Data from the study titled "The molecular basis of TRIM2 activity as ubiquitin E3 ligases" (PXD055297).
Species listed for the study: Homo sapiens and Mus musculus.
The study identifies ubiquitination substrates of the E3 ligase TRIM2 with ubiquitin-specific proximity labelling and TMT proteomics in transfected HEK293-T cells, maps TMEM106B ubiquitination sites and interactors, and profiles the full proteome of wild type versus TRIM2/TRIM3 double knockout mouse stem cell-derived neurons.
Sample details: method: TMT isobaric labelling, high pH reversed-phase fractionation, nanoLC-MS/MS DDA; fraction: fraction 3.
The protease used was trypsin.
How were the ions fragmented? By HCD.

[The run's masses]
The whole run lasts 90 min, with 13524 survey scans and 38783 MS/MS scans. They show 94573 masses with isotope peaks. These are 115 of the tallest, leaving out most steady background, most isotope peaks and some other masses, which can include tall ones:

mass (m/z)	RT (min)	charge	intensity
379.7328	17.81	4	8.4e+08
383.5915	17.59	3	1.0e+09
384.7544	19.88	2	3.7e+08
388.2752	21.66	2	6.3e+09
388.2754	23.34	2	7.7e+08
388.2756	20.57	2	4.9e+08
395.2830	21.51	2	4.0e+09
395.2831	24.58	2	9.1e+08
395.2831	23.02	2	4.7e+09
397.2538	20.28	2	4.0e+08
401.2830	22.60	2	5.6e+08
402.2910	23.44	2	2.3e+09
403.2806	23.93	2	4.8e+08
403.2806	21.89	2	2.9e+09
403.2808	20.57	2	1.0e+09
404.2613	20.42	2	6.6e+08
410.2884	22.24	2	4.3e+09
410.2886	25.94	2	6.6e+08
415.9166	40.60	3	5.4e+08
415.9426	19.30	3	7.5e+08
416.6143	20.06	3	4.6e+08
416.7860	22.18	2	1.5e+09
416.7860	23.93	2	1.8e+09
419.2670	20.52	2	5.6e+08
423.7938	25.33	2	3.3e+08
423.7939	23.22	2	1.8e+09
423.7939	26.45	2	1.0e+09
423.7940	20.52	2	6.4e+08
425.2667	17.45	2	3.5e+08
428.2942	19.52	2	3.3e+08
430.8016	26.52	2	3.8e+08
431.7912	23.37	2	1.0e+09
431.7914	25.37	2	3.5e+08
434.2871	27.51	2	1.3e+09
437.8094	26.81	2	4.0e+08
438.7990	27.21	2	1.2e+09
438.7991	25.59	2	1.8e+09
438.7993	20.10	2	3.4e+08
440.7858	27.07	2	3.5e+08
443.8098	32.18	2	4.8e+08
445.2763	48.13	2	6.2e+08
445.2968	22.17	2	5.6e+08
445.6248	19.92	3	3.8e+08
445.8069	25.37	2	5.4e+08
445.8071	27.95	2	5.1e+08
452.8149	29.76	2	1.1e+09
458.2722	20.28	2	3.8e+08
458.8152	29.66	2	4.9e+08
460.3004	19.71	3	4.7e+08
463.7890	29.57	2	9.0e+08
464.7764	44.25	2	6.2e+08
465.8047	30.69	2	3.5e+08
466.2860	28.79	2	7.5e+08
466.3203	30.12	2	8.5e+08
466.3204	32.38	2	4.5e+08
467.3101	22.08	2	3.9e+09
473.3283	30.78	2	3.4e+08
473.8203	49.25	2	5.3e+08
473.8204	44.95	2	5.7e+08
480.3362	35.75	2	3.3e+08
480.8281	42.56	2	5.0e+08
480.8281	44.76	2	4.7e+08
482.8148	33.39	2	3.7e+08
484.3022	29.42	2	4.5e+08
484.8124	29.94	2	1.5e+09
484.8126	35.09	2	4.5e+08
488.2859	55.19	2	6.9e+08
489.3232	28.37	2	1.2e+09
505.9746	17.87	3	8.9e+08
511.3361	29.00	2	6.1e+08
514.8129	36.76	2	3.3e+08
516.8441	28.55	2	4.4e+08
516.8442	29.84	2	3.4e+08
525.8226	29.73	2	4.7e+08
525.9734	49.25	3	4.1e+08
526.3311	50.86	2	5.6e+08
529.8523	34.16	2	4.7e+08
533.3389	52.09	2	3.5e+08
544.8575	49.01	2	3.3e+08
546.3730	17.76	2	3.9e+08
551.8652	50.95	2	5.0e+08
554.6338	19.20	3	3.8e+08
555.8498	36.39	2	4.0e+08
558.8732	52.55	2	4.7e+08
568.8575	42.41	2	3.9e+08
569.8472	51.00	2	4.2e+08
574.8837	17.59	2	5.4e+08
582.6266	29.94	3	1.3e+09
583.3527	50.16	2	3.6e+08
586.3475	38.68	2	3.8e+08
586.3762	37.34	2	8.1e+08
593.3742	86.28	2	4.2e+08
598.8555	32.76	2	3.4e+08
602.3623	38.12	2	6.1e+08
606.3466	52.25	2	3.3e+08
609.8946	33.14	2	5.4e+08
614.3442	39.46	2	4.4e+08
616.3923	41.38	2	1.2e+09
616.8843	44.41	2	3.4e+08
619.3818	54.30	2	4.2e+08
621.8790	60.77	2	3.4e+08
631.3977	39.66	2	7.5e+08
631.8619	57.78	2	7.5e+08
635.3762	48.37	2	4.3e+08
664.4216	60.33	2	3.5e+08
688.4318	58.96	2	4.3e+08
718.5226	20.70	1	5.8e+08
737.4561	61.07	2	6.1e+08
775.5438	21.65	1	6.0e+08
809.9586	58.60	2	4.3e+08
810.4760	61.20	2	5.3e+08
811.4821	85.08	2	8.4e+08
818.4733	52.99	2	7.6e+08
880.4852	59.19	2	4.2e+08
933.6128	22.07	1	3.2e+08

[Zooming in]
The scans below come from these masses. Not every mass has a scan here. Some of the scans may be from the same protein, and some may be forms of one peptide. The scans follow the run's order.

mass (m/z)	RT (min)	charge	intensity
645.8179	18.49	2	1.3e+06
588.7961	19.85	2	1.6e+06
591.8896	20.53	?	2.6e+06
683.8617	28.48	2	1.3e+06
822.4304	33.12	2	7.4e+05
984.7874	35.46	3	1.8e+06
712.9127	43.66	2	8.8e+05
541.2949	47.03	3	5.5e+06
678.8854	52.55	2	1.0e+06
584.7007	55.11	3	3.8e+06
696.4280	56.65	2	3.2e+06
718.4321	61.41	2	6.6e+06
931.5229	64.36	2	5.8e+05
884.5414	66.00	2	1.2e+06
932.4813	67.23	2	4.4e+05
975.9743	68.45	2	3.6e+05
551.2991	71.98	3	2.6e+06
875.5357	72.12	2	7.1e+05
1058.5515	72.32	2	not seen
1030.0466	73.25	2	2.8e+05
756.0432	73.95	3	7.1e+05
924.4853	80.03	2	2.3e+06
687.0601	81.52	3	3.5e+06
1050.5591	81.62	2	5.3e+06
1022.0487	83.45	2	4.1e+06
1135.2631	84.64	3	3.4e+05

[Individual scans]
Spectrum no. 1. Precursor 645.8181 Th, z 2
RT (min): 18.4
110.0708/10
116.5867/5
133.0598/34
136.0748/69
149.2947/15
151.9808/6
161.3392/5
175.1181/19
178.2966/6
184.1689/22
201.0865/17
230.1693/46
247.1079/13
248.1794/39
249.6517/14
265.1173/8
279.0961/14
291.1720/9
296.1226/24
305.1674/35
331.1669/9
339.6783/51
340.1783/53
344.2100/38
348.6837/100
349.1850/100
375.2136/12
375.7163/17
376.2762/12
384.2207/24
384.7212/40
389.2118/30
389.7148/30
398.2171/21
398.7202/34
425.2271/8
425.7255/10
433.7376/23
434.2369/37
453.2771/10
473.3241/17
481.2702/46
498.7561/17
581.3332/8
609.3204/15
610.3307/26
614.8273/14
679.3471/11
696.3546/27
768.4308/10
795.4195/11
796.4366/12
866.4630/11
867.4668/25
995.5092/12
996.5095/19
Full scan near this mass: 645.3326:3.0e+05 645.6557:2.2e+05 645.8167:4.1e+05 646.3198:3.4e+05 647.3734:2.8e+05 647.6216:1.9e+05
What it could be:
1) (tmt)-NHQSVAEYN 0.99
Peak annotations: y_1 = 133.0598, y_2 = 296.1226, b_1 = 344.2100, b_2 = 481.2702, b_3 = 609.3204, b_4 = 696.3546, b_4(2+) = 348.6837, b_5 = 795.4195, b_5(2+) = 398.2171, b_6 = 866.4630, b_6(2+) = 433.7376, b_7 = 995.5092, y_2-17 = 279.0961, b_4-18(2+) = 339.6783, b_5-18(2+) = 389.2118, b_6-17(2+) = 425.2271, a_2 = 453.2771, a_3 = 581.3332, int AE = 201.0865, imm H = 110.0708, imm Y = 136.0748, whole tag = 230.1693, b_5-18(2+) isotope = 389.7148

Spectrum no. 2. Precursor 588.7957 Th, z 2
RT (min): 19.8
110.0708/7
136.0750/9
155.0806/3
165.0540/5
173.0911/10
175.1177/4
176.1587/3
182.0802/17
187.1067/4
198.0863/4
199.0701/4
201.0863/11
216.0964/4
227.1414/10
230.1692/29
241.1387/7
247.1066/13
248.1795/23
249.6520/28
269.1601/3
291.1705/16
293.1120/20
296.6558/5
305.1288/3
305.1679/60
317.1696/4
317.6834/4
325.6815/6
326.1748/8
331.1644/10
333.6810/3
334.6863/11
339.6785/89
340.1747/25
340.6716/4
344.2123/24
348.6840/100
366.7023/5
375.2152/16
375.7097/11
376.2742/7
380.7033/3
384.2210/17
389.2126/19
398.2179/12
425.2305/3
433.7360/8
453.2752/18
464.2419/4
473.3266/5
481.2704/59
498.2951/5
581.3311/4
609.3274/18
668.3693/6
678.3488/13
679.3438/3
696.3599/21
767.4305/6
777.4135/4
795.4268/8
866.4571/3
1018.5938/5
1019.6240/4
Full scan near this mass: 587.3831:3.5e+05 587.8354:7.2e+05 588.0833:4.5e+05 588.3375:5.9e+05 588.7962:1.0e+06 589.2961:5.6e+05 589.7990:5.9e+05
Against scan 1, the neutral mass is about 114.04 Da lighter. The peaks in common include scan 1's b_2, b_3, b_4, b_4(2+), b_5, b_5(2+), b_6 and b_6(2+). Moved by the same mass: scan 1's y_2 to 182.0802 (y_1 here).
What it could be:
1) (tmt)-NHQSVAEY 0.99
Peak annotations: y_1 = 182.0802, b_1 = 344.2123, b_2 = 481.2704, b_3 = 609.3274, b_4 = 696.3599, b_4(2+) = 348.6840, b_5 = 795.4268, b_5(2+) = 398.2179, b_6 = 866.4571, b_6(2+) = 433.7360, y_2-18 = 293.1120, b_2-17 = 464.2419, b_4-18 = 678.3488, b_4-18(2+) = 339.6785, b_5-18 = 777.4135, b_5-18(2+) = 389.2126, a_2 = 453.2752, a_3 = 581.3311, a_4 = 668.3693, a_5 = 767.4305, int AE-28 = 173.0911, int SV = 187.1067, int QS-18 = 198.0863, int AE = 201.0863, int QS = 216.0964, imm H = 110.0708, imm Y = 136.0750, whole tag = 230.1692

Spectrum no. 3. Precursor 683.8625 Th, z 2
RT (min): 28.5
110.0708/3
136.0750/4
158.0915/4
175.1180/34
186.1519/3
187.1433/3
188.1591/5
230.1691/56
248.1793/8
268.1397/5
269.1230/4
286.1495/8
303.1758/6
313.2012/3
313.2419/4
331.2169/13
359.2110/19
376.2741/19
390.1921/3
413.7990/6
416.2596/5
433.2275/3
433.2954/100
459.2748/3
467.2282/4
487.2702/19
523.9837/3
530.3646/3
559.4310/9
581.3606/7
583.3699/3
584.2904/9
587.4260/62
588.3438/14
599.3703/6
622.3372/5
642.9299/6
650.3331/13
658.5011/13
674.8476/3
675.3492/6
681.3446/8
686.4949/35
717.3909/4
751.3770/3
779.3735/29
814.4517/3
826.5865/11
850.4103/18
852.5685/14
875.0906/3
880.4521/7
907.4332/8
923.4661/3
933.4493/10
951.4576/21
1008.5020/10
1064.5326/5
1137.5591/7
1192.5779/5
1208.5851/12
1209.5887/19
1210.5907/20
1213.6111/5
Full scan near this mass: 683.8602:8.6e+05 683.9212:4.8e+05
What it could be:
1) (tmt)-EQYEATIQR 0.99
Peak annotations: y_1 = 175.1180, y_2 = 303.1758, y_3 = 416.2596, y_5 = 588.3438, y_6 = 717.3909, y_7 = 880.4521, y_8 = 1008.5020, b_1 = 359.2110, b_2 = 487.2702, b_3 = 650.3331, b_4 = 779.3735, b_5 = 850.4103, b_6 = 951.4576, b_7 = 1064.5326, y_1-17 = 158.0915, y_2-17 = 286.1495, b_6-18 = 933.4493, a_1 = 331.2169, a_2 = 459.2748, a_3 = 622.3372, a_4 = 751.3770, a_6 = 923.4661, parent-18(2+) = 674.8476, parent-17(2+) = 675.3492, imm Y = 136.0750, whole tag = 230.1691

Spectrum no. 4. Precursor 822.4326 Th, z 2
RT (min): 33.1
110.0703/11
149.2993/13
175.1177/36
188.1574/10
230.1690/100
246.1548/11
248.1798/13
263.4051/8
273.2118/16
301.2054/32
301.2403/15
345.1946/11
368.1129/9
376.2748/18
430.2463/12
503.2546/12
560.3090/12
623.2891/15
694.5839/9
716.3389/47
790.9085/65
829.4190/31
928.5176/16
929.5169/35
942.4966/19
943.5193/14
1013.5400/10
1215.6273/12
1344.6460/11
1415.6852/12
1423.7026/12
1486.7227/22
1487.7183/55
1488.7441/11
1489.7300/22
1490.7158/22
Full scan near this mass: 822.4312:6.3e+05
What it could be:
1) (tmt)-AENGDIIAQEQAR 0.99
Peak annotations: y_1 = 175.1177, y_2 = 246.1548, y_4 = 503.2546, y_8 = 928.5176, b_1 = 301.2054, b_2 = 430.2463, b_5 = 716.3389, b_6 = 829.4190, b_7 = 942.4966, b_8 = 1013.5400, a_1 = 273.2118, whole tag = 230.1690

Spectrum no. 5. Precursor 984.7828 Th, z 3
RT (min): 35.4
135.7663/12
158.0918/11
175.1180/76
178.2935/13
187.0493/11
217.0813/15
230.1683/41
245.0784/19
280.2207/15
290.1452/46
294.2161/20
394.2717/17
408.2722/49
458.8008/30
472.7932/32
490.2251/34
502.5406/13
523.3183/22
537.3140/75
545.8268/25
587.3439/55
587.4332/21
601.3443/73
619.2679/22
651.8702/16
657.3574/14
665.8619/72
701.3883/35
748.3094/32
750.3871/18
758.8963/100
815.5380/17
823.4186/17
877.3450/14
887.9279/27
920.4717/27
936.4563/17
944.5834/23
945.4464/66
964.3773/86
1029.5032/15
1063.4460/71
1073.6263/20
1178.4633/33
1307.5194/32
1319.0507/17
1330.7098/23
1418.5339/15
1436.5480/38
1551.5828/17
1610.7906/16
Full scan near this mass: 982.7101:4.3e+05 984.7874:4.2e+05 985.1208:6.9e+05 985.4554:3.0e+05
What it could be:
1) (tmt)-K(tmt)VEEEQEADEEDVSEEEAEDR 0.90
Peak annotations: y_1 = 175.1180, y_2 = 290.1452, y_4 = 490.2251, y_5 = 619.2679, y_6 = 748.3094, y_7 = 877.3450, y_8 = 964.3773, y_9 = 1063.4460, y_10 = 1178.4633, y_11 = 1307.5194, y_12 = 1436.5480, y_13 = 1551.5828, b_1 = 587.4332, b_1(2+) = 294.2161, b_3 = 815.5380, b_3(2+) = 408.2722, b_4 = 944.5834, b_4(2+) = 472.7932, b_5 = 1073.6263, b_5(2+) = 537.3140, b_6(2+) = 601.3443, b_7 = 1330.7098, b_7(2+) = 665.8619, b_8(2+) = 701.3883, b_9(2+) = 758.8963, b_10(2+) = 823.4186, b_11(2+) = 887.9279, b_12(2+) = 945.4464, y_1-17 = 158.0918, y_12-18 = 1418.5339, b_7-17(2+) = 657.3574, b_9-17(2+) = 750.3871, b_12-18(2+) = 936.4563, b_14-18(2+) = 1029.5032, int SE = 217.0813, int DE = 245.0784, whole tag = 230.1683

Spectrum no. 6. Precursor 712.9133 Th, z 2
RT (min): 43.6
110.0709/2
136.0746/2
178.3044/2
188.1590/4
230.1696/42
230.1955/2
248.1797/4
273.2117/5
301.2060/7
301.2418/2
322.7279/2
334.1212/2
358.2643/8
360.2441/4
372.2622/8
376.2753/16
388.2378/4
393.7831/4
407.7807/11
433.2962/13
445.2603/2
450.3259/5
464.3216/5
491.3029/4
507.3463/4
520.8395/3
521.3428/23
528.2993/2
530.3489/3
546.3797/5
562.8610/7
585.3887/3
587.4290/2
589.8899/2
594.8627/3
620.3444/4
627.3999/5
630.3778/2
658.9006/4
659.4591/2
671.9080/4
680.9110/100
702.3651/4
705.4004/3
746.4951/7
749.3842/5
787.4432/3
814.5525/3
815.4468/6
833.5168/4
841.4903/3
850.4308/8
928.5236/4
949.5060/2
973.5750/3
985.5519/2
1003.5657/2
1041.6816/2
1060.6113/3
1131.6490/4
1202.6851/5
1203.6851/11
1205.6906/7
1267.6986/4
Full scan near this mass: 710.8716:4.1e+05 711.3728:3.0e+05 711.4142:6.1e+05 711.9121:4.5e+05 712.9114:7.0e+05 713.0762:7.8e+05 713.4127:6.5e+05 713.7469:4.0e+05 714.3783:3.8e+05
What it could be:
1) (tmt)-ASGM(ox)SSLLGK(tmt) 0.99
Peak annotations: y_1 = 376.2753, y_2 = 433.2962, y_3 = 546.3797, y_4 = 659.4591, y_5 = 746.4951, b_1 = 301.2060, b_2 = 388.2378, b_3 = 445.2603, y_1-18 = 358.2643, y_9-64 = 1060.6113, b_4-64 = 528.2993, b_6-64 = 702.3651, b_7-64 = 815.4468, b_8-64 = 928.5236, b_9-64 = 985.5519, a_1 = 273.2117, a_2 = 360.2441, parent-64(2+) = 680.9110, whole tag = 230.1696

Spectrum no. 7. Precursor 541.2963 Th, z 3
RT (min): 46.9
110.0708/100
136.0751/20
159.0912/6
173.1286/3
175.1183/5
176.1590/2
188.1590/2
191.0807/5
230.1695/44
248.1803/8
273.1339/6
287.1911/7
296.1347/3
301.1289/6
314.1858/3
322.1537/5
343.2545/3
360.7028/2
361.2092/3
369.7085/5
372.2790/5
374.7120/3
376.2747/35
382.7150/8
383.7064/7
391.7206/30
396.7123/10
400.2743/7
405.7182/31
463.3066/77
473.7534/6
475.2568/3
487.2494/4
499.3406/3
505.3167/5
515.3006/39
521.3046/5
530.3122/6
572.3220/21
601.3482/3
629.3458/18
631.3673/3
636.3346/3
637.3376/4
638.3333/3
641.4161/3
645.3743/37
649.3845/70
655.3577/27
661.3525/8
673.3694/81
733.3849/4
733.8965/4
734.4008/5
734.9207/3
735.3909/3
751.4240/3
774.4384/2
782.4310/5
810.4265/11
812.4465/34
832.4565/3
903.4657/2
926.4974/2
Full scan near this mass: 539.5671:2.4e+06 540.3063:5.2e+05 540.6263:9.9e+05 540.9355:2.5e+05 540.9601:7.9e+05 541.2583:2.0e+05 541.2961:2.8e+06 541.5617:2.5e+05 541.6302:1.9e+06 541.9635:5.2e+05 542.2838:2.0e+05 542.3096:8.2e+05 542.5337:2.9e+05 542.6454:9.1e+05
What it could be:
1) (tmt)-GIDGTHYWSK(tmt) 0.99
Peak annotations: y_1 = 376.2747, y_2 = 463.3066, y_3 = 649.3845, y_4 = 812.4465, y_5(2+) = 475.2568, b_1 = 287.1911, b_2 = 400.2743, b_3 = 515.3006, b_4 = 572.3220, b_5 = 673.3694, b_6 = 810.4265, b_6(2+) = 405.7182, b_7(2+) = 487.2494, b_5-18 = 655.3577, b_6-18(2+) = 396.7123, a_2 = 372.2790, a_5 = 645.3743, a_6 = 782.4310, int HY-28 = 273.1339, int GTH = 296.1347, int HY = 301.1289, imm H = 110.0708, imm Y = 136.0751, imm W = 159.0912, whole tag = 230.1695

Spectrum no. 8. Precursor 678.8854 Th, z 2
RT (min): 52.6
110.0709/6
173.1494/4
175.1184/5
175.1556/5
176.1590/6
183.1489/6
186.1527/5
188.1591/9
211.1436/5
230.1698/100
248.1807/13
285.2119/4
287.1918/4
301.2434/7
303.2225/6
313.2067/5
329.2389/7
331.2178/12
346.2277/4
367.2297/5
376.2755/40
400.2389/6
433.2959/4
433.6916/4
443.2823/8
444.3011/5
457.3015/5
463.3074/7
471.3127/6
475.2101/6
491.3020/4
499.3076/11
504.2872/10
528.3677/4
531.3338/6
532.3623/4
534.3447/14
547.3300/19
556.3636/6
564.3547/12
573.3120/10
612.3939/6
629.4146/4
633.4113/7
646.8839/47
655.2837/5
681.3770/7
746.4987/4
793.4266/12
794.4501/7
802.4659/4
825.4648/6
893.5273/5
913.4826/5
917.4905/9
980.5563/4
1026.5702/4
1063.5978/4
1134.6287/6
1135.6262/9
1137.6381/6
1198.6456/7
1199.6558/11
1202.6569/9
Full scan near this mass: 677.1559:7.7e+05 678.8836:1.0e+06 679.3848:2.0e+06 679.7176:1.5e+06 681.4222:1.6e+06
What it could be:
1) (tmt)-M(ox)SVIW(kyn)DK(tmt) 0.40
Peak annotations: y_1 = 376.2755, y_2 = 491.3020, y_3 = 681.3770, y_5 = 893.5273, y_6 = 980.5563, b_2-64 = 400.2389, b_3-64 = 499.3076, b_4-64 = 612.3939, b_5-64 = 802.4659, b_6-64 = 917.4905, parent-64(2+) = 646.8839, whole tag = 230.1698

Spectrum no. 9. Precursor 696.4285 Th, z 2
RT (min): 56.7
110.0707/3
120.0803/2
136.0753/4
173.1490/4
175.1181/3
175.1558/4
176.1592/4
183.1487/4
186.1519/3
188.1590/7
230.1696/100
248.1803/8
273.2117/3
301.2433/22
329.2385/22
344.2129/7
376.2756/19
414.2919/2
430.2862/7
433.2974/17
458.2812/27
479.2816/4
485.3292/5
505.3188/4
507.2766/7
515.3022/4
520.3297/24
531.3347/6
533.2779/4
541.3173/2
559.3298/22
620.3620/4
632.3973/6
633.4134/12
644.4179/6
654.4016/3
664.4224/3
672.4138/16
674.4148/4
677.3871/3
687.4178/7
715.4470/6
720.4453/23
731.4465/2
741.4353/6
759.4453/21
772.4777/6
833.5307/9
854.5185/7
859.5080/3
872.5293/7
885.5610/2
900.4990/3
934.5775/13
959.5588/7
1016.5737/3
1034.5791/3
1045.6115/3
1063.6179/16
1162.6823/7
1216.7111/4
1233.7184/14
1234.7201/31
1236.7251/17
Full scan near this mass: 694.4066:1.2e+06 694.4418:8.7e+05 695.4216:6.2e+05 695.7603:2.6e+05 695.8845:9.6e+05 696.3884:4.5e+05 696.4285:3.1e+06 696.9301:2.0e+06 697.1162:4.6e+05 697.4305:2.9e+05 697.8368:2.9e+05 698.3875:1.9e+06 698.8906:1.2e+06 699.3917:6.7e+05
What it could be:
1) (tmt)-VETLSLSGK(tmt) 0.99
Peak annotations: y_1 = 376.2756, y_2 = 433.2974, y_3 = 520.3297, y_4 = 633.4134, y_5 = 720.4453, y_6 = 833.5307, y_7 = 934.5775, y_8 = 1063.6179, b_1 = 329.2385, b_2 = 458.2812, b_3 = 559.3298, b_4 = 672.4138, b_5 = 759.4453, b_6 = 872.5293, b_7 = 959.5588, b_8 = 1016.5737, y_8-18 = 1045.6115, b_3-18 = 541.3173, b_4-18 = 654.4016, b_5-18 = 741.4353, b_6-18 = 854.5185, a_1 = 301.2433, a_2 = 430.2862, a_3 = 531.3347, a_4 = 644.4179, a_5 = 731.4465, parent-18(2+) = 687.4178, whole tag = 230.1696

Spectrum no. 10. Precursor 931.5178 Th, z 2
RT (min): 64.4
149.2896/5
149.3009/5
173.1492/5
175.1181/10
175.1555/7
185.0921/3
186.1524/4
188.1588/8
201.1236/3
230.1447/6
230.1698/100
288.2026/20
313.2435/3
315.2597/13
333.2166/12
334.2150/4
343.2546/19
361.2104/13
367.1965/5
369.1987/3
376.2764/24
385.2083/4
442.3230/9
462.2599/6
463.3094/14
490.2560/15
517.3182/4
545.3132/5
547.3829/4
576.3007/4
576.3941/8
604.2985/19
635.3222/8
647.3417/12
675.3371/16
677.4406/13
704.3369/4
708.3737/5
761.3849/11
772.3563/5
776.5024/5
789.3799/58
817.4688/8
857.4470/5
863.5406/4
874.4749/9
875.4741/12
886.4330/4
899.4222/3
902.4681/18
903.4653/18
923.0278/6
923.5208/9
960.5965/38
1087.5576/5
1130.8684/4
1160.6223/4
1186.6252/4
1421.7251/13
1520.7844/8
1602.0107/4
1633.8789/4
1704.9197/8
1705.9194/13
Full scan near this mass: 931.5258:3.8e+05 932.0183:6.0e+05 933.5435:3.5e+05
What it could be:
1) (tmt)-MENANIPSVTLSK(tmt) 0.90
Peak annotations: y_1 = 376.2764, y_2 = 463.3094, y_3 = 576.3941, y_4 = 677.4406, y_5 = 776.5024, y_6 = 863.5406, y_7 = 960.5965, b_1 = 361.2104, b_2 = 490.2560, b_3 = 604.2985, b_4 = 675.3371, b_5 = 789.3799, b_6 = 902.4681, b_5-17 = 772.3563, a_1 = 333.2166, a_2 = 462.2599, a_3 = 576.3007, a_4 = 647.3417, a_5 = 761.3849, parent-17(2+) = 923.0278, int PSVT = 385.2083, whole tag = 230.1698, b_6 isotope = 903.4653

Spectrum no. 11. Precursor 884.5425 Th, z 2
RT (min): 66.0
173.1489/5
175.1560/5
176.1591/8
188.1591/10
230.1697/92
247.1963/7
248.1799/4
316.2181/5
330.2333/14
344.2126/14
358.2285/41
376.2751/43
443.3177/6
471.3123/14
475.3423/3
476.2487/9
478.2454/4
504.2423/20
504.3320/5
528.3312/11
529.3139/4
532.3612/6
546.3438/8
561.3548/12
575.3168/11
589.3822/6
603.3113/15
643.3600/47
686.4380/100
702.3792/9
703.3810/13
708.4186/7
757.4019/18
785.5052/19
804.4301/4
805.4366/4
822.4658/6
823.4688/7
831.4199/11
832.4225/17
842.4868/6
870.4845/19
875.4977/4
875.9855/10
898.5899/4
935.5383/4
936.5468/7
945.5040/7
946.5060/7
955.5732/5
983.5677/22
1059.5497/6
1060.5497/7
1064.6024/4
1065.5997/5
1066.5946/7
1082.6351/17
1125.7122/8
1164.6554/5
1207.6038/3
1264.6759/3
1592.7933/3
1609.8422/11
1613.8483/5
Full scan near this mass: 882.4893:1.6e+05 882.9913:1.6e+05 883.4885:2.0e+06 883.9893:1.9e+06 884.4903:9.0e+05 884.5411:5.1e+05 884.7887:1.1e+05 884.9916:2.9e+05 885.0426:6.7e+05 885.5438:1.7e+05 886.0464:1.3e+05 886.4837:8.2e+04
What it could be:
1) (tmt)-QIGDNLIVPGGVK(tmt) 0.99
Peak annotations: y_1 = 376.2751, y_2 = 475.3423, y_3 = 532.3612, y_4 = 589.3822, y_5 = 686.4380, y_6 = 785.5052, y_7 = 898.5899, y_9 = 1125.7122, b_1 = 358.2285, b_2 = 471.3123, b_3 = 528.3312, b_4 = 643.3600, b_5 = 757.4019, b_6 = 870.4845, b_7 = 983.5677, b_8 = 1082.6351, b_8-17 = 1065.5997, a_1 = 330.2333, a_2 = 443.3177, a_6 = 842.4868, a_7 = 955.5732, whole tag = 230.1697, b_8-17 isotope = 1066.5946

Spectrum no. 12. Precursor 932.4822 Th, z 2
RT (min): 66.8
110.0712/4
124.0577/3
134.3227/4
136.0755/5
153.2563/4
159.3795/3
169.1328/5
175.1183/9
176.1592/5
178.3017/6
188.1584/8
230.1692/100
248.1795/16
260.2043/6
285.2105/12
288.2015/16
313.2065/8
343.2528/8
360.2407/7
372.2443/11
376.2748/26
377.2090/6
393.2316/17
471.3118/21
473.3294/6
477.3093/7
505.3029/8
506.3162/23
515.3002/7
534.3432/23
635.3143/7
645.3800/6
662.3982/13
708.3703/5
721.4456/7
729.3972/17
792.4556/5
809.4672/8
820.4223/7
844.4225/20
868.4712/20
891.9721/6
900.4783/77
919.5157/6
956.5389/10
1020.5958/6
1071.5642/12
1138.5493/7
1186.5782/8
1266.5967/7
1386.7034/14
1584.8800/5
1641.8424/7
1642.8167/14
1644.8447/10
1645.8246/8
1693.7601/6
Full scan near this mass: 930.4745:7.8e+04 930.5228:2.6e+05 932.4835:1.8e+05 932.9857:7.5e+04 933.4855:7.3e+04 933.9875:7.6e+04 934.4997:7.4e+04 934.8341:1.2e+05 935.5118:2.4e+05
What it could be:
1) (tmt)-M(ox)TTVDDFFQGTK(tmt) 0.99
Peak annotations: y_1 = 376.2748, y_3 = 534.3432, y_4 = 662.3982, y_5 = 809.4672, y_6 = 956.5389, y_7 = 1071.5642, y_8 = 1186.5782, y_10 = 1386.7034, b_1 = 377.2090, y_4-17 = 645.3800, b_3-64 = 515.3002, b_5-64 = 729.3972, b_6-64 = 844.4225, parent-64(2+) = 900.4783, whole tag = 230.1692

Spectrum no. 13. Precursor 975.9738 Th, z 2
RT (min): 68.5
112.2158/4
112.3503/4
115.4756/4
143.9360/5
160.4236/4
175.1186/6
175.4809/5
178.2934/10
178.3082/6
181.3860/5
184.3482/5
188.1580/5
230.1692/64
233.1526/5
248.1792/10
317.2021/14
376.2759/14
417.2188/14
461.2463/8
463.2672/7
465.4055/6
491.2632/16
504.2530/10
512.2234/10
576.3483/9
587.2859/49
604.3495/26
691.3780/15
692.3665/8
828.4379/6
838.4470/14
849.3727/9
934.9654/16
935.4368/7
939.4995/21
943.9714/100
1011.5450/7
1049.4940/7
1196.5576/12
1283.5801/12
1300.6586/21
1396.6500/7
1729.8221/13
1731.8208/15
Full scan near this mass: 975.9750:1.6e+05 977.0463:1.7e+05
What it could be:
1) (tmt)-SSSLSFTVFDM(ox)SGQGR 0.99
Peak annotations: y_1 = 175.1186, y_4 = 417.2188, y_5 = 504.2530, b_1 = 317.2021, b_3 = 491.2632, b_4 = 604.3495, b_5 = 691.3780, b_6 = 838.4470, b_7 = 939.4995, b_10 = 1300.6586, y_6-64 = 587.2859, y_10-64 = 1049.4940, a_3 = 463.2672, parent-64(2+) = 943.9714, whole tag = 230.1692

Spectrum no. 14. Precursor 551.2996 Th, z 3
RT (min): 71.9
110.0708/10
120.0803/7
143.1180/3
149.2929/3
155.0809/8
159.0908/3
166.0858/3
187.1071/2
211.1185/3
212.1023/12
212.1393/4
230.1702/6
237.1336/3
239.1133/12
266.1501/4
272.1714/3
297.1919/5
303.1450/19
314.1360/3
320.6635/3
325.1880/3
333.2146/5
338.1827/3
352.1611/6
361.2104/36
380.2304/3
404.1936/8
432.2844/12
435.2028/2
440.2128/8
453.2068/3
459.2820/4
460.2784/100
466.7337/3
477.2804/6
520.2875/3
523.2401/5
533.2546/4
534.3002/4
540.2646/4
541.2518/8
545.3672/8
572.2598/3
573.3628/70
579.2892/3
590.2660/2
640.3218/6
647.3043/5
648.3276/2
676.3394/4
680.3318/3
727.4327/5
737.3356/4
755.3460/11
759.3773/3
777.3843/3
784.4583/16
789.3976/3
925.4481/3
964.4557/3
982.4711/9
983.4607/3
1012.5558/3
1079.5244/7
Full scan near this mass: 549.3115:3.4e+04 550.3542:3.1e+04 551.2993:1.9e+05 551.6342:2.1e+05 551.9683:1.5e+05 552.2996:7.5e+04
What it could be:
1) (tmt)-MVIPGGIDVHTHF 0.99
Peak annotations: y_1 = 166.0858, y_2 = 303.1450, y_3 = 404.1936, y_4 = 541.2518, y_5 = 640.3218, y_5(2+) = 320.6635, y_6 = 755.3460, y_8 = 925.4481, y_9 = 982.4711, y_10 = 1079.5244, y_10(2+) = 540.2646, b_1 = 361.2104, b_2 = 460.2784, b_3 = 573.3628, b_5 = 727.4327, b_6 = 784.4583, y_4-18 = 523.2401, y_6-18 = 737.3356, y_9-18 = 964.4557, a_1 = 333.2146, a_2 = 432.2844, a_3 = 545.3672, int PG = 155.0809, int HT-28 = 211.1185, int PGG = 212.1023, int VH = 237.1336, int HT = 239.1133, int IPGG = 325.1880, int VHT = 338.1827, int DVH = 352.1611, int PGGID = 440.2128, int DVHT = 453.2068, imm H = 110.0708, imm F = 120.0803, whole tag = 230.1702

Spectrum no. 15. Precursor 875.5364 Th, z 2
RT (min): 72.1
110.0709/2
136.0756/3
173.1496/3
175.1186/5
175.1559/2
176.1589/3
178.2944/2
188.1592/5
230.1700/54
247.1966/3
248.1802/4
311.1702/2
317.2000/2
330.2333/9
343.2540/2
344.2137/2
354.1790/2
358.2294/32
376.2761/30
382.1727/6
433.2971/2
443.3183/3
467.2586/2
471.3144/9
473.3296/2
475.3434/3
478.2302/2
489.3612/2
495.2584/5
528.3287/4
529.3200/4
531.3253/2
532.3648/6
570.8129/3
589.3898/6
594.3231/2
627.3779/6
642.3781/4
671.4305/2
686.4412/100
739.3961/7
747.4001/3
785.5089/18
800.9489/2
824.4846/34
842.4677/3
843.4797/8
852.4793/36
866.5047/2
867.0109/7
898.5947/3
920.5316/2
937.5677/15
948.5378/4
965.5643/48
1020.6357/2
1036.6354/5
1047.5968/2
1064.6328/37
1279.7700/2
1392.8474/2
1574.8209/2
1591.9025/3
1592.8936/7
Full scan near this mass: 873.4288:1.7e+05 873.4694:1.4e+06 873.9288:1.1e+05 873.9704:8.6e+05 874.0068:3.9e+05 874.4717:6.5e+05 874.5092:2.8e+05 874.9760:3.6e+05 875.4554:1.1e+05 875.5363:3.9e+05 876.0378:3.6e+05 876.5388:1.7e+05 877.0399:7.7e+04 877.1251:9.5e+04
Compared with scan 11, the neutral mass is about 18.01 Da lighter. Recurring here: that scan's b_2, y_1, y_2, y_3, y_4, y_5, y_6 and y_7. Moved by the same mass: scan 11's b_5 to 739.3961, b_6 to 852.4793, b_7 to 965.5643, b_8 to 1064.6328.
What it could be:
1) (tmt)-QIGD(-h2o)NLIVPGGVK(tmt) 0.85
Peak annotations: y_1 = 376.2761, y_2 = 475.3434, y_3 = 532.3648, y_4 = 589.3898, y_5 = 686.4412, y_6 = 785.5089, y_7 = 898.5947, y_11 = 1279.7700, y_12 = 1392.8474, b_1 = 358.2294, b_2 = 471.3144, b_5 = 739.3961, b_6 = 852.4793, b_7 = 965.5643, b_8 = 1064.6328, b_7-17 = 948.5378, b_8-17 = 1047.5968, a_1 = 330.2333, a_2 = 443.3183, a_6 = 824.4846, a_7 = 937.5677, a_8 = 1036.6354, int VPGG = 311.1702, int IGD(-h2o)N = 382.1727, whole tag = 230.1700

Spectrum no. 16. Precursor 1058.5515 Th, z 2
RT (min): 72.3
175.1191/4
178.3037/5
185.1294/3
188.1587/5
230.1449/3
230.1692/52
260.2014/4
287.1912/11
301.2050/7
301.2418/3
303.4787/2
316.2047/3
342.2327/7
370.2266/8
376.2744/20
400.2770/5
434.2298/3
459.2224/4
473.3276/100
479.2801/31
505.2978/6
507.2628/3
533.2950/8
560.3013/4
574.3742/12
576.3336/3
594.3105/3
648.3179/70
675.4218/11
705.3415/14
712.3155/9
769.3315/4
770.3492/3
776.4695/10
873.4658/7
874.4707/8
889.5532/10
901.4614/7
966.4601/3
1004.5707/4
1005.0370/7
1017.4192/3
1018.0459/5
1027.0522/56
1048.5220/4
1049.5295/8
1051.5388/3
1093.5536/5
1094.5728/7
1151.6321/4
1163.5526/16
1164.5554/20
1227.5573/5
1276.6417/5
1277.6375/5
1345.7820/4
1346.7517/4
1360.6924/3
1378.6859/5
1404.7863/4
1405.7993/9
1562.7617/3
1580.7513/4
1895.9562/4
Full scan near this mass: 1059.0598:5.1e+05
What it could be:
1) (tmt)-GM(ox)YDGPVFDLTTTPK(tmt) 0.99
Peak annotations: y_1 = 376.2744, y_2 = 473.3276, y_3 = 574.3742, y_4 = 675.4218, y_5 = 776.4695, y_6 = 889.5532, y_7 = 1004.5707, y_8(2+) = 576.3336, y_11 = 1404.7863, b_1 = 287.1912, b_2 = 434.2298, b_4 = 712.3155, b_5 = 769.3315, b_9 = 1227.5573, b_2-64 = 370.2266, b_4-64 = 648.3179, b_5-64 = 705.3415, b_7-64 = 901.4614, b_8-64 = 1048.5220, b_9-64 = 1163.5526, b_10-64 = 1276.6417, int PVFD = 459.2224, whole tag = 230.1692, b_9-64 isotope = 1164.5554, b_10-64 isotope = 1277.6375

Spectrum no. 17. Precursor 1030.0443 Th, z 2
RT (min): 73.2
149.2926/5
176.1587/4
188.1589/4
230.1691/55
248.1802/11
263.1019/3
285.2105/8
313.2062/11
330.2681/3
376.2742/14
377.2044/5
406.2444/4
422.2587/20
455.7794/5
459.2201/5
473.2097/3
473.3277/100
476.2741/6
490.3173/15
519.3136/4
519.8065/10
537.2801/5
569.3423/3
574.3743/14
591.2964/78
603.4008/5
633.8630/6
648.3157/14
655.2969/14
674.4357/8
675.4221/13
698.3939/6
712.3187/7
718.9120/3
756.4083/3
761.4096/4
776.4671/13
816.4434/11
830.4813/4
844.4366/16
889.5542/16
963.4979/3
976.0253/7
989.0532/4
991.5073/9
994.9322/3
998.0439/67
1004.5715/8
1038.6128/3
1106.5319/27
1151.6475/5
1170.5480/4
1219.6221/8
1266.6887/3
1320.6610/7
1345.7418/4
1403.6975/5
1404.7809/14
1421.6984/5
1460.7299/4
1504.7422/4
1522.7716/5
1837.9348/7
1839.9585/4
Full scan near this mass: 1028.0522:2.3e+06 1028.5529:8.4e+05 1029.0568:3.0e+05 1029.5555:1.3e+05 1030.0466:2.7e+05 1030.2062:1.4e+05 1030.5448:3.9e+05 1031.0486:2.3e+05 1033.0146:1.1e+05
Against scan 16, the neutral mass is about 57.01 Da lighter. The peaks in common include scan 16's y_1, y_2, y_3, y_4, y_5, y_6, y_7 and y_11. Shifted by that mass: that scan's b_4 to 655.2969 (b_3 here), b_5 to 712.3187 (b_4 here).
What it could be:
1) (tmt)-M(ox)YDGPVFDLTTTPK(tmt) 0.99
Peak annotations: y_1 = 376.2742, y_2 = 473.3277, y_3 = 574.3743, y_4 = 675.4221, y_5 = 776.4671, y_6 = 889.5542, y_7 = 1004.5715, y_8 = 1151.6475, y_11 = 1404.7809, b_1 = 377.2044, b_3 = 655.2969, b_4 = 712.3187, b_3-64 = 591.2964, b_4-64 = 648.3157, b_6-64 = 844.4366, b_7-64 = 991.5073, b_8-64 = 1106.5319, b_9-64 = 1219.6221, b_10-64 = 1320.6610, parent-64(2+) = 998.0439, int PVFD = 459.2201, whole tag = 230.1691

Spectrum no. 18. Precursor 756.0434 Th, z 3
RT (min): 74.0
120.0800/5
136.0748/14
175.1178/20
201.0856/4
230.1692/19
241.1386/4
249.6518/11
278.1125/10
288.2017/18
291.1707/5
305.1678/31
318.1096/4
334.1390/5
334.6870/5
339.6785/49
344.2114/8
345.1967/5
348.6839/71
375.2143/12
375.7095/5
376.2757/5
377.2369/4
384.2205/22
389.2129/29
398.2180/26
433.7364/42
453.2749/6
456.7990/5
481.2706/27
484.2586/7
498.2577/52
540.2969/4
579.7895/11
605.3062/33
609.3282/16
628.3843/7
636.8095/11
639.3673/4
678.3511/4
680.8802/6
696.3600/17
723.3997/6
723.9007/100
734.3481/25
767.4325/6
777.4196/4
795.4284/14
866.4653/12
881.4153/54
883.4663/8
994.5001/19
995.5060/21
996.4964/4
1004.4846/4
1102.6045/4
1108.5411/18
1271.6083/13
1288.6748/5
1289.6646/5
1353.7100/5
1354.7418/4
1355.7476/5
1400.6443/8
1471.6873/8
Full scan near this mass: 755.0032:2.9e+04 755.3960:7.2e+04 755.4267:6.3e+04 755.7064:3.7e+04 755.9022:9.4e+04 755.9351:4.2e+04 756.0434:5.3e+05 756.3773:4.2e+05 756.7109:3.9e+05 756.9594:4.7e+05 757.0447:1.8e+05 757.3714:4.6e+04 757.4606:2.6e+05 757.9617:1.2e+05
Against scan 1, the neutral mass is about 975.49 Da heavier. Recurring here: that scan's b_3, b_4, b_4(2+), b_5, b_5(2+), b_6, b_6(2+) and b_7. Shifted by that mass: that scan's y_1 to 1108.5411 (y_9 here), y_2 to 1271.6083 (y_10 here).
What it could be:
1) (tmt)-NHQSVAEYNIFEGMELR 0.99
Peak annotations: y_1 = 175.1178, y_2 = 288.2017, y_5 = 605.3062, y_6 = 734.3481, y_7 = 881.4153, y_8 = 994.5001, y_9 = 1108.5411, y_10 = 1271.6083, y_11 = 1400.6443, y_12 = 1471.6873, b_1 = 344.2114, b_2 = 481.2706, b_2(2+) = 241.1386, b_3 = 609.3282, b_3(2+) = 305.1678, b_4 = 696.3600, b_4(2+) = 348.6839, b_5 = 795.4284, b_5(2+) = 398.2180, b_6 = 866.4653, b_6(2+) = 433.7364, b_7 = 995.5060, b_7(2+) = 498.2577, b_8(2+) = 579.7895, b_9(2+) = 636.8095, b_4-18 = 678.3511, b_4-18(2+) = 339.6785, b_5-18 = 777.4196, b_5-18(2+) = 389.2129, a_2 = 453.2749, a_5 = 767.4325, int AE = 201.0856, int YN = 278.1125, int EGM = 318.1096, int FEG = 334.1390, imm F = 120.0800, imm Y = 136.0748, whole tag = 230.1692

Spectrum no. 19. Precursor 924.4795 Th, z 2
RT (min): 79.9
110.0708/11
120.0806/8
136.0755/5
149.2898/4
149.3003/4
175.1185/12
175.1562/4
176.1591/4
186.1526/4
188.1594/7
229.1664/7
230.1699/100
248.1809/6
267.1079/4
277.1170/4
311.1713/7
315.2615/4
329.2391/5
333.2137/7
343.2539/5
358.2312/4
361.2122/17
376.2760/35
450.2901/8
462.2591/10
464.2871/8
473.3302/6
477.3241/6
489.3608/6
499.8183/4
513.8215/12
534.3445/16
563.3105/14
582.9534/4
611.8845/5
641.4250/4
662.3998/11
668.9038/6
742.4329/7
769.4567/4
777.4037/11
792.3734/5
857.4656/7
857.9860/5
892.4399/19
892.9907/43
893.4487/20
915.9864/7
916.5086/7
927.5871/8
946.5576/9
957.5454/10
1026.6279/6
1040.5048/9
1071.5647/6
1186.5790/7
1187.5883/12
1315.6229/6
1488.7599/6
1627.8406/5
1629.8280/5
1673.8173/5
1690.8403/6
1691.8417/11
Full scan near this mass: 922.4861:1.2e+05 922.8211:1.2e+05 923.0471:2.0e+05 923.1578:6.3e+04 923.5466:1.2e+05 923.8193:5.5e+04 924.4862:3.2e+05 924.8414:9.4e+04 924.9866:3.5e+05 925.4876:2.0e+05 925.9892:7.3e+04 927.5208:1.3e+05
Compared with scan 12, the neutral mass is about 16.01 Da lighter. Recurring here: scan 12's y_1, y_3, y_4 and y_7. Moved by the same mass: scan 12's b_1 to 361.2122.
What it could be:
1) (tmt)-MTTVDDFFQGTK(tmt) 0.90
Peak annotations: y_1 = 376.2760, y_2 = 477.3241, y_3 = 534.3445, y_4 = 662.3998, y_7 = 1071.5647, b_1 = 361.2122, b_2 = 462.2591, b_3 = 563.3105, b_5 = 777.4037, b_6 = 892.4399, b_8 = 1186.5790, a_1 = 333.2137, parent-17(2+) = 915.9864, imm F = 120.0806, whole tag = 230.1699, b_6 isotope = 893.4487

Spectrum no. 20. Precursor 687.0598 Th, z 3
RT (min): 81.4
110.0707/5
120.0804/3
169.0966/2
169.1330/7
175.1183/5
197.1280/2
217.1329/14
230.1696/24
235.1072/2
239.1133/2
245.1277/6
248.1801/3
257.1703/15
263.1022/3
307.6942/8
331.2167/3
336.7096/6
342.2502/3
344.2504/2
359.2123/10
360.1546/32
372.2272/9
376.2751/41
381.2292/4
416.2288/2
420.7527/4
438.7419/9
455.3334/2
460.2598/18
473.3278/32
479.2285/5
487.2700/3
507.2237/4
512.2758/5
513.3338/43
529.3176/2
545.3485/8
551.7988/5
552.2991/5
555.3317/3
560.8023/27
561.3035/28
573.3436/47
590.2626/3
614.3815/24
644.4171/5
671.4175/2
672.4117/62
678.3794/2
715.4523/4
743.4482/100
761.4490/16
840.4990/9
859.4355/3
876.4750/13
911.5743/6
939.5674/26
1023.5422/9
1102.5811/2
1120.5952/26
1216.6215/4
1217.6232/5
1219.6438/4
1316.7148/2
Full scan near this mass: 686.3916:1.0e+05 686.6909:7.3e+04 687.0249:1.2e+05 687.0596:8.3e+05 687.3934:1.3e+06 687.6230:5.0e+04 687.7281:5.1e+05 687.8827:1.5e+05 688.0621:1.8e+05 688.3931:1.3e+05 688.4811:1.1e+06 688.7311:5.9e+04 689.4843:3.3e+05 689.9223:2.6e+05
What it could be:
1) (tmt)-ETIVAPVPFDFTHK(tmt) 0.99
Peak annotations: y_1 = 376.2751, y_2 = 513.3338, y_2(2+) = 257.1703, y_3 = 614.3815, y_3(2+) = 307.6942, y_4 = 761.4490, y_4(2+) = 381.2292, y_5 = 876.4750, y_5(2+) = 438.7419, y_6 = 1023.5422, y_6(2+) = 512.2758, y_7 = 1120.5952, y_7(2+) = 560.8023, y_9 = 1316.7148, b_1 = 359.2123, b_2 = 460.2598, b_3 = 573.3436, b_4 = 672.4117, b_5 = 743.4482, b_6 = 840.4990, b_7 = 939.5674, y_4-18(2+) = 372.2272, y_7-18 = 1102.5811, y_7-18(2+) = 551.7988, b_3-18 = 555.3317, a_1 = 331.2167, a_3 = 545.3485, a_4 = 644.4171, a_5 = 715.4523, a_7 = 911.5743, int AP = 169.0966, int PV-28 = 169.1330, int PV = 197.1280, int PF-28 = 217.1329, int FD-28 = 235.1072, int TH = 239.1133, int PF = 245.1277, int FD = 263.1022, int PFD = 360.1546, int PFDF = 507.2237, imm H = 110.0707, imm F = 120.0804, whole tag = 230.1696, y_7-18(2+) isotope = 552.2991, y_7(2+) isotope = 561.3035

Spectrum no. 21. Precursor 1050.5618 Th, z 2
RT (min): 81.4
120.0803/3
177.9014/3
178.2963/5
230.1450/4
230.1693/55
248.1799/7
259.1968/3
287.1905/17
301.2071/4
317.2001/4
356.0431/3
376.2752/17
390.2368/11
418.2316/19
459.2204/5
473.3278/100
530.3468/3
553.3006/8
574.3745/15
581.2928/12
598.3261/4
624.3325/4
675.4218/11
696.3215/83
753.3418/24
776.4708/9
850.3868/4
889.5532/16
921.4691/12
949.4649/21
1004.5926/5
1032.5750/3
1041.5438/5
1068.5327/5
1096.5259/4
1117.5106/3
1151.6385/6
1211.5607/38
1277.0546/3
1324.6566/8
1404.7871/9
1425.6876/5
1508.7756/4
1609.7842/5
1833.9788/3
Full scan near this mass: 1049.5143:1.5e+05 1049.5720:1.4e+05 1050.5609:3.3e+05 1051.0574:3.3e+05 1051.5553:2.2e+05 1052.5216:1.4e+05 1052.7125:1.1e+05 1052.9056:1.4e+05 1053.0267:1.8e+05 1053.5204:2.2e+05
Relative to scan 16, the neutral mass is about 15.98 Da lighter. Recurring here: scan 16's b_1, y_1, y_2, y_3, y_4, y_5, y_6 and y_11. Moved by the same mass: that scan's b_4 to 696.3215, b_5 to 753.3418, b_9 to 1211.5607.
What it could be:
1) (tmt)-GMYDGPVFDLTTTPK(tmt) 0.99
Peak annotations: y_1 = 376.2752, y_2 = 473.3278, y_3 = 574.3745, y_4 = 675.4218, y_5 = 776.4708, y_6 = 889.5532, y_8 = 1151.6385, y_11 = 1404.7871, b_1 = 287.1905, b_2 = 418.2316, b_3 = 581.2928, b_4 = 696.3215, b_5 = 753.3418, b_6 = 850.3868, b_7 = 949.4649, b_8 = 1096.5259, b_9 = 1211.5607, b_11 = 1425.6876, b_13-18 = 1609.7842, a_1 = 259.1968, a_2 = 390.2368, a_3 = 553.3006, a_7 = 921.4691, a_8 = 1068.5327, parent-18(2+) = 1041.5438, int PVFD = 459.2204, imm F = 120.0803, whole tag = 230.1693

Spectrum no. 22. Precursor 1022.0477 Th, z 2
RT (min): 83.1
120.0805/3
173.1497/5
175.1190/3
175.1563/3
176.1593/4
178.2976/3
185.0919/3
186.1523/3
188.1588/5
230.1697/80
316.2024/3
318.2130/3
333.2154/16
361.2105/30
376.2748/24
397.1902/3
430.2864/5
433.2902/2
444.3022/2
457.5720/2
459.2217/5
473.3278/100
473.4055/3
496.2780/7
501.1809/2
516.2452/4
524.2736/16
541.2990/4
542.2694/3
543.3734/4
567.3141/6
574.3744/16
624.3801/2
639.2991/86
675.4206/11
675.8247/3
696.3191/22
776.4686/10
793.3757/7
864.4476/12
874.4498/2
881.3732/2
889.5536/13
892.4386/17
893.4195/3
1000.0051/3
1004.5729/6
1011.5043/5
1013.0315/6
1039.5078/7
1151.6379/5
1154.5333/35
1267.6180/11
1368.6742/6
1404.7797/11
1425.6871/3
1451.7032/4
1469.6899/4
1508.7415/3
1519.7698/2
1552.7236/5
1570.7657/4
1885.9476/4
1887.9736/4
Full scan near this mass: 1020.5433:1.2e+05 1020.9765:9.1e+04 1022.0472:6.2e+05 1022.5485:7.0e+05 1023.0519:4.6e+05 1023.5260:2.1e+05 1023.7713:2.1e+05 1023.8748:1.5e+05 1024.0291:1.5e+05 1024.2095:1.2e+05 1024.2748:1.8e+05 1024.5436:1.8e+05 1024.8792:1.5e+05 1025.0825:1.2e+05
Against scan 17, this peptide measures about 15.99 Da lighter. Shared peaks include scan 17's y_2, y_3, y_4, y_5, y_6, y_7, y_8 and y_11. Moved by the same mass: scan 17's b_1 to 361.2105, b_3 to 639.2991, b_4 to 696.3191.
What it could be:
1) (tmt)-MYDGPVFDLTTTPK(tmt) 0.99
Peak annotations: y_1 = 376.2748, y_2 = 473.3278, y_3 = 574.3744, y_4 = 675.4206, y_5 = 776.4686, y_6 = 889.5536, y_7 = 1004.5729, y_8 = 1151.6379, y_11 = 1404.7797, b_1 = 361.2105, b_2 = 524.2736, b_3 = 639.2991, b_4 = 696.3191, b_5 = 793.3757, b_6 = 892.4386, b_7 = 1039.5078, b_8 = 1154.5333, b_9 = 1267.6180, b_10 = 1368.6742, b_12 = 1570.7657, y_8-18(2+) = 567.3141, b_11-18 = 1451.7032, a_1 = 333.2154, a_2 = 496.2780, a_6 = 864.4476, parent-18(2+) = 1013.0315, int PVFD = 459.2217, imm F = 120.0805, whole tag = 230.1697

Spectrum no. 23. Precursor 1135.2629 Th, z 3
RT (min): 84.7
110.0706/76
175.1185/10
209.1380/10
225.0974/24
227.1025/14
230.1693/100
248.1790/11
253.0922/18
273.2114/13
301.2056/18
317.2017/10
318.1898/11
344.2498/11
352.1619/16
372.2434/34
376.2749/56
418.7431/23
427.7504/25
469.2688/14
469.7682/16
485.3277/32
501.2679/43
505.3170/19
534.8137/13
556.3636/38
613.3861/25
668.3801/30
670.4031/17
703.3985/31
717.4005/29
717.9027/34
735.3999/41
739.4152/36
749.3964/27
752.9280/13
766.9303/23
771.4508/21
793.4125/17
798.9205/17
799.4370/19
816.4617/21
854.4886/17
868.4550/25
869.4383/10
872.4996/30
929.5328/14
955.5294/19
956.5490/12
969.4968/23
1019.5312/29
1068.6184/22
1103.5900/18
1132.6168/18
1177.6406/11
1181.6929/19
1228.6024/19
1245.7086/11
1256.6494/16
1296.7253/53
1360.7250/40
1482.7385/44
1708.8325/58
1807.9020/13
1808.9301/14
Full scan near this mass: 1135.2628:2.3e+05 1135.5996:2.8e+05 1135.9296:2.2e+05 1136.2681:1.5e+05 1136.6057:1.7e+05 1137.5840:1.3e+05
What it could be:
1) (tmt)-AALAGGTTM(ox)IIDHVVPEPESSLTEAYEK(tmt) 0.99
Peak annotations: y_1 = 376.2749, y_2 = 505.3170, y_3 = 668.3801, y_4 = 739.4152, y_5 = 868.4550, y_6 = 969.4968, y_9 = 1256.6494, y_11 = 1482.7385, y_13 = 1708.8325, y_14 = 1807.9020, b_1 = 301.2056, b_2 = 372.2434, b_3 = 485.3277, b_4 = 556.3636, b_5 = 613.3861, b_6 = 670.4031, b_7 = 771.4508, b_8 = 872.4996, b_9 = 1019.5312, b_10 = 1132.6168, b_11 = 1245.7086, b_12 = 1360.7250, b_13(2+) = 749.3964, b_14(2+) = 798.9205, b_8-18 = 854.4886, b_9-64 = 955.5294, b_10-64 = 1068.6184, b_12-64 = 1296.7253, a_1 = 273.2114, a_2 = 344.2498, int DH-28 = 225.0974, int PE = 227.1025, int DH = 253.0922, int DHV = 352.1619, imm H = 110.0706, whole tag = 230.1693

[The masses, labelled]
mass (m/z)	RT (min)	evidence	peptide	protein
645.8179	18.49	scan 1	(tmt)-NHQSVAEYN	Dpysl3
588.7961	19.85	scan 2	(tmt)-NHQSVAEY	Dpysl3
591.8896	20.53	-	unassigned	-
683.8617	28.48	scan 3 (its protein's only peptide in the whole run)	(tmt)-EQYEATIQR	Cep131 (rests on one peptide)
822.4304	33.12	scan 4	(tmt)-AENGDIIAQEQAR	Dpysl3
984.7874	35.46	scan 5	(tmt)-K(tmt)VEEEQEADEEDVSEEEAEDR	Tmx1
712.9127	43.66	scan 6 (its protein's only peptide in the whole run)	(tmt)-ASGM(ox)SSLLGK(tmt)	Cfdp1 (rests on one peptide)
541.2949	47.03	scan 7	(tmt)-GIDGTHYWSK(tmt)	Dpysl3
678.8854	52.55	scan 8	(tmt)-M(ox)SVIW(kyn)DK(tmt) (only a guess)	Dpysl3 (or a close relative), if the peptide is right
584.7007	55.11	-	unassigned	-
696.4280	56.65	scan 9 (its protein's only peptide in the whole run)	(tmt)-VETLSLSGK(tmt)	Alg14 (rests on one peptide)
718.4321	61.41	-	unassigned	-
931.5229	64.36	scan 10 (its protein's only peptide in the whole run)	(tmt)-MENANIPSVTLSK(tmt)	Inpp5b (rests on one peptide)
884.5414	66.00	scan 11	(tmt)-QIGDNLIVPGGVK(tmt)	Dpysl3
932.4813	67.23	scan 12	(tmt)-M(ox)TTVDDFFQGTK(tmt)	Dpysl3
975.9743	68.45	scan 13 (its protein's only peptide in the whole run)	(tmt)-SSSLSFTVFDM(ox)SGQGR	Arl6 (rests on one peptide)
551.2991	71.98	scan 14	(tmt)-MVIPGGIDVHTHF	Dpysl3
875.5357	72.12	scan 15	(tmt)-QIGD(-h2o)NLIVPGGVK(tmt)	Dpysl3
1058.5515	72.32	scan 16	(tmt)-GM(ox)YDGPVFDLTTTPK(tmt)	Dpysl3
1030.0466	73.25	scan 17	(tmt)-M(ox)YDGPVFDLTTTPK(tmt)	Dpysl3
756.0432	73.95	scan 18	(tmt)-NHQSVAEYNIFEGMELR	Dpysl3
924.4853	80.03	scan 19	(tmt)-MTTVDDFFQGTK(tmt)	Dpysl3
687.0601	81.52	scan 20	(tmt)-ETIVAPVPFDFTHK(tmt)	Gfm1
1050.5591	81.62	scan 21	(tmt)-GMYDGPVFDLTTTPK(tmt)	Dpysl3
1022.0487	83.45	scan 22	(tmt)-MYDGPVFDLTTTPK(tmt)	Dpysl3
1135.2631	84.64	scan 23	(tmt)-AALAGGTTM(ox)IIDHVVPEPESSLTEAYEK(tmt)	Dpysl3

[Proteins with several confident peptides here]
- Scans 1, 2, 4, 7, 11, 12, 14, 15, 16, 17, 18, 19, 21, 22 and 23: 11 peptides of Dihydropyrimidinase-related protein 3 (Dpysl3, Q62188). These scans cover residues 44-56, 64-76, 83-122, 199-211, 284-293, 424-440 and 497-511 of its 570 residues. Scan 8 may belong here too.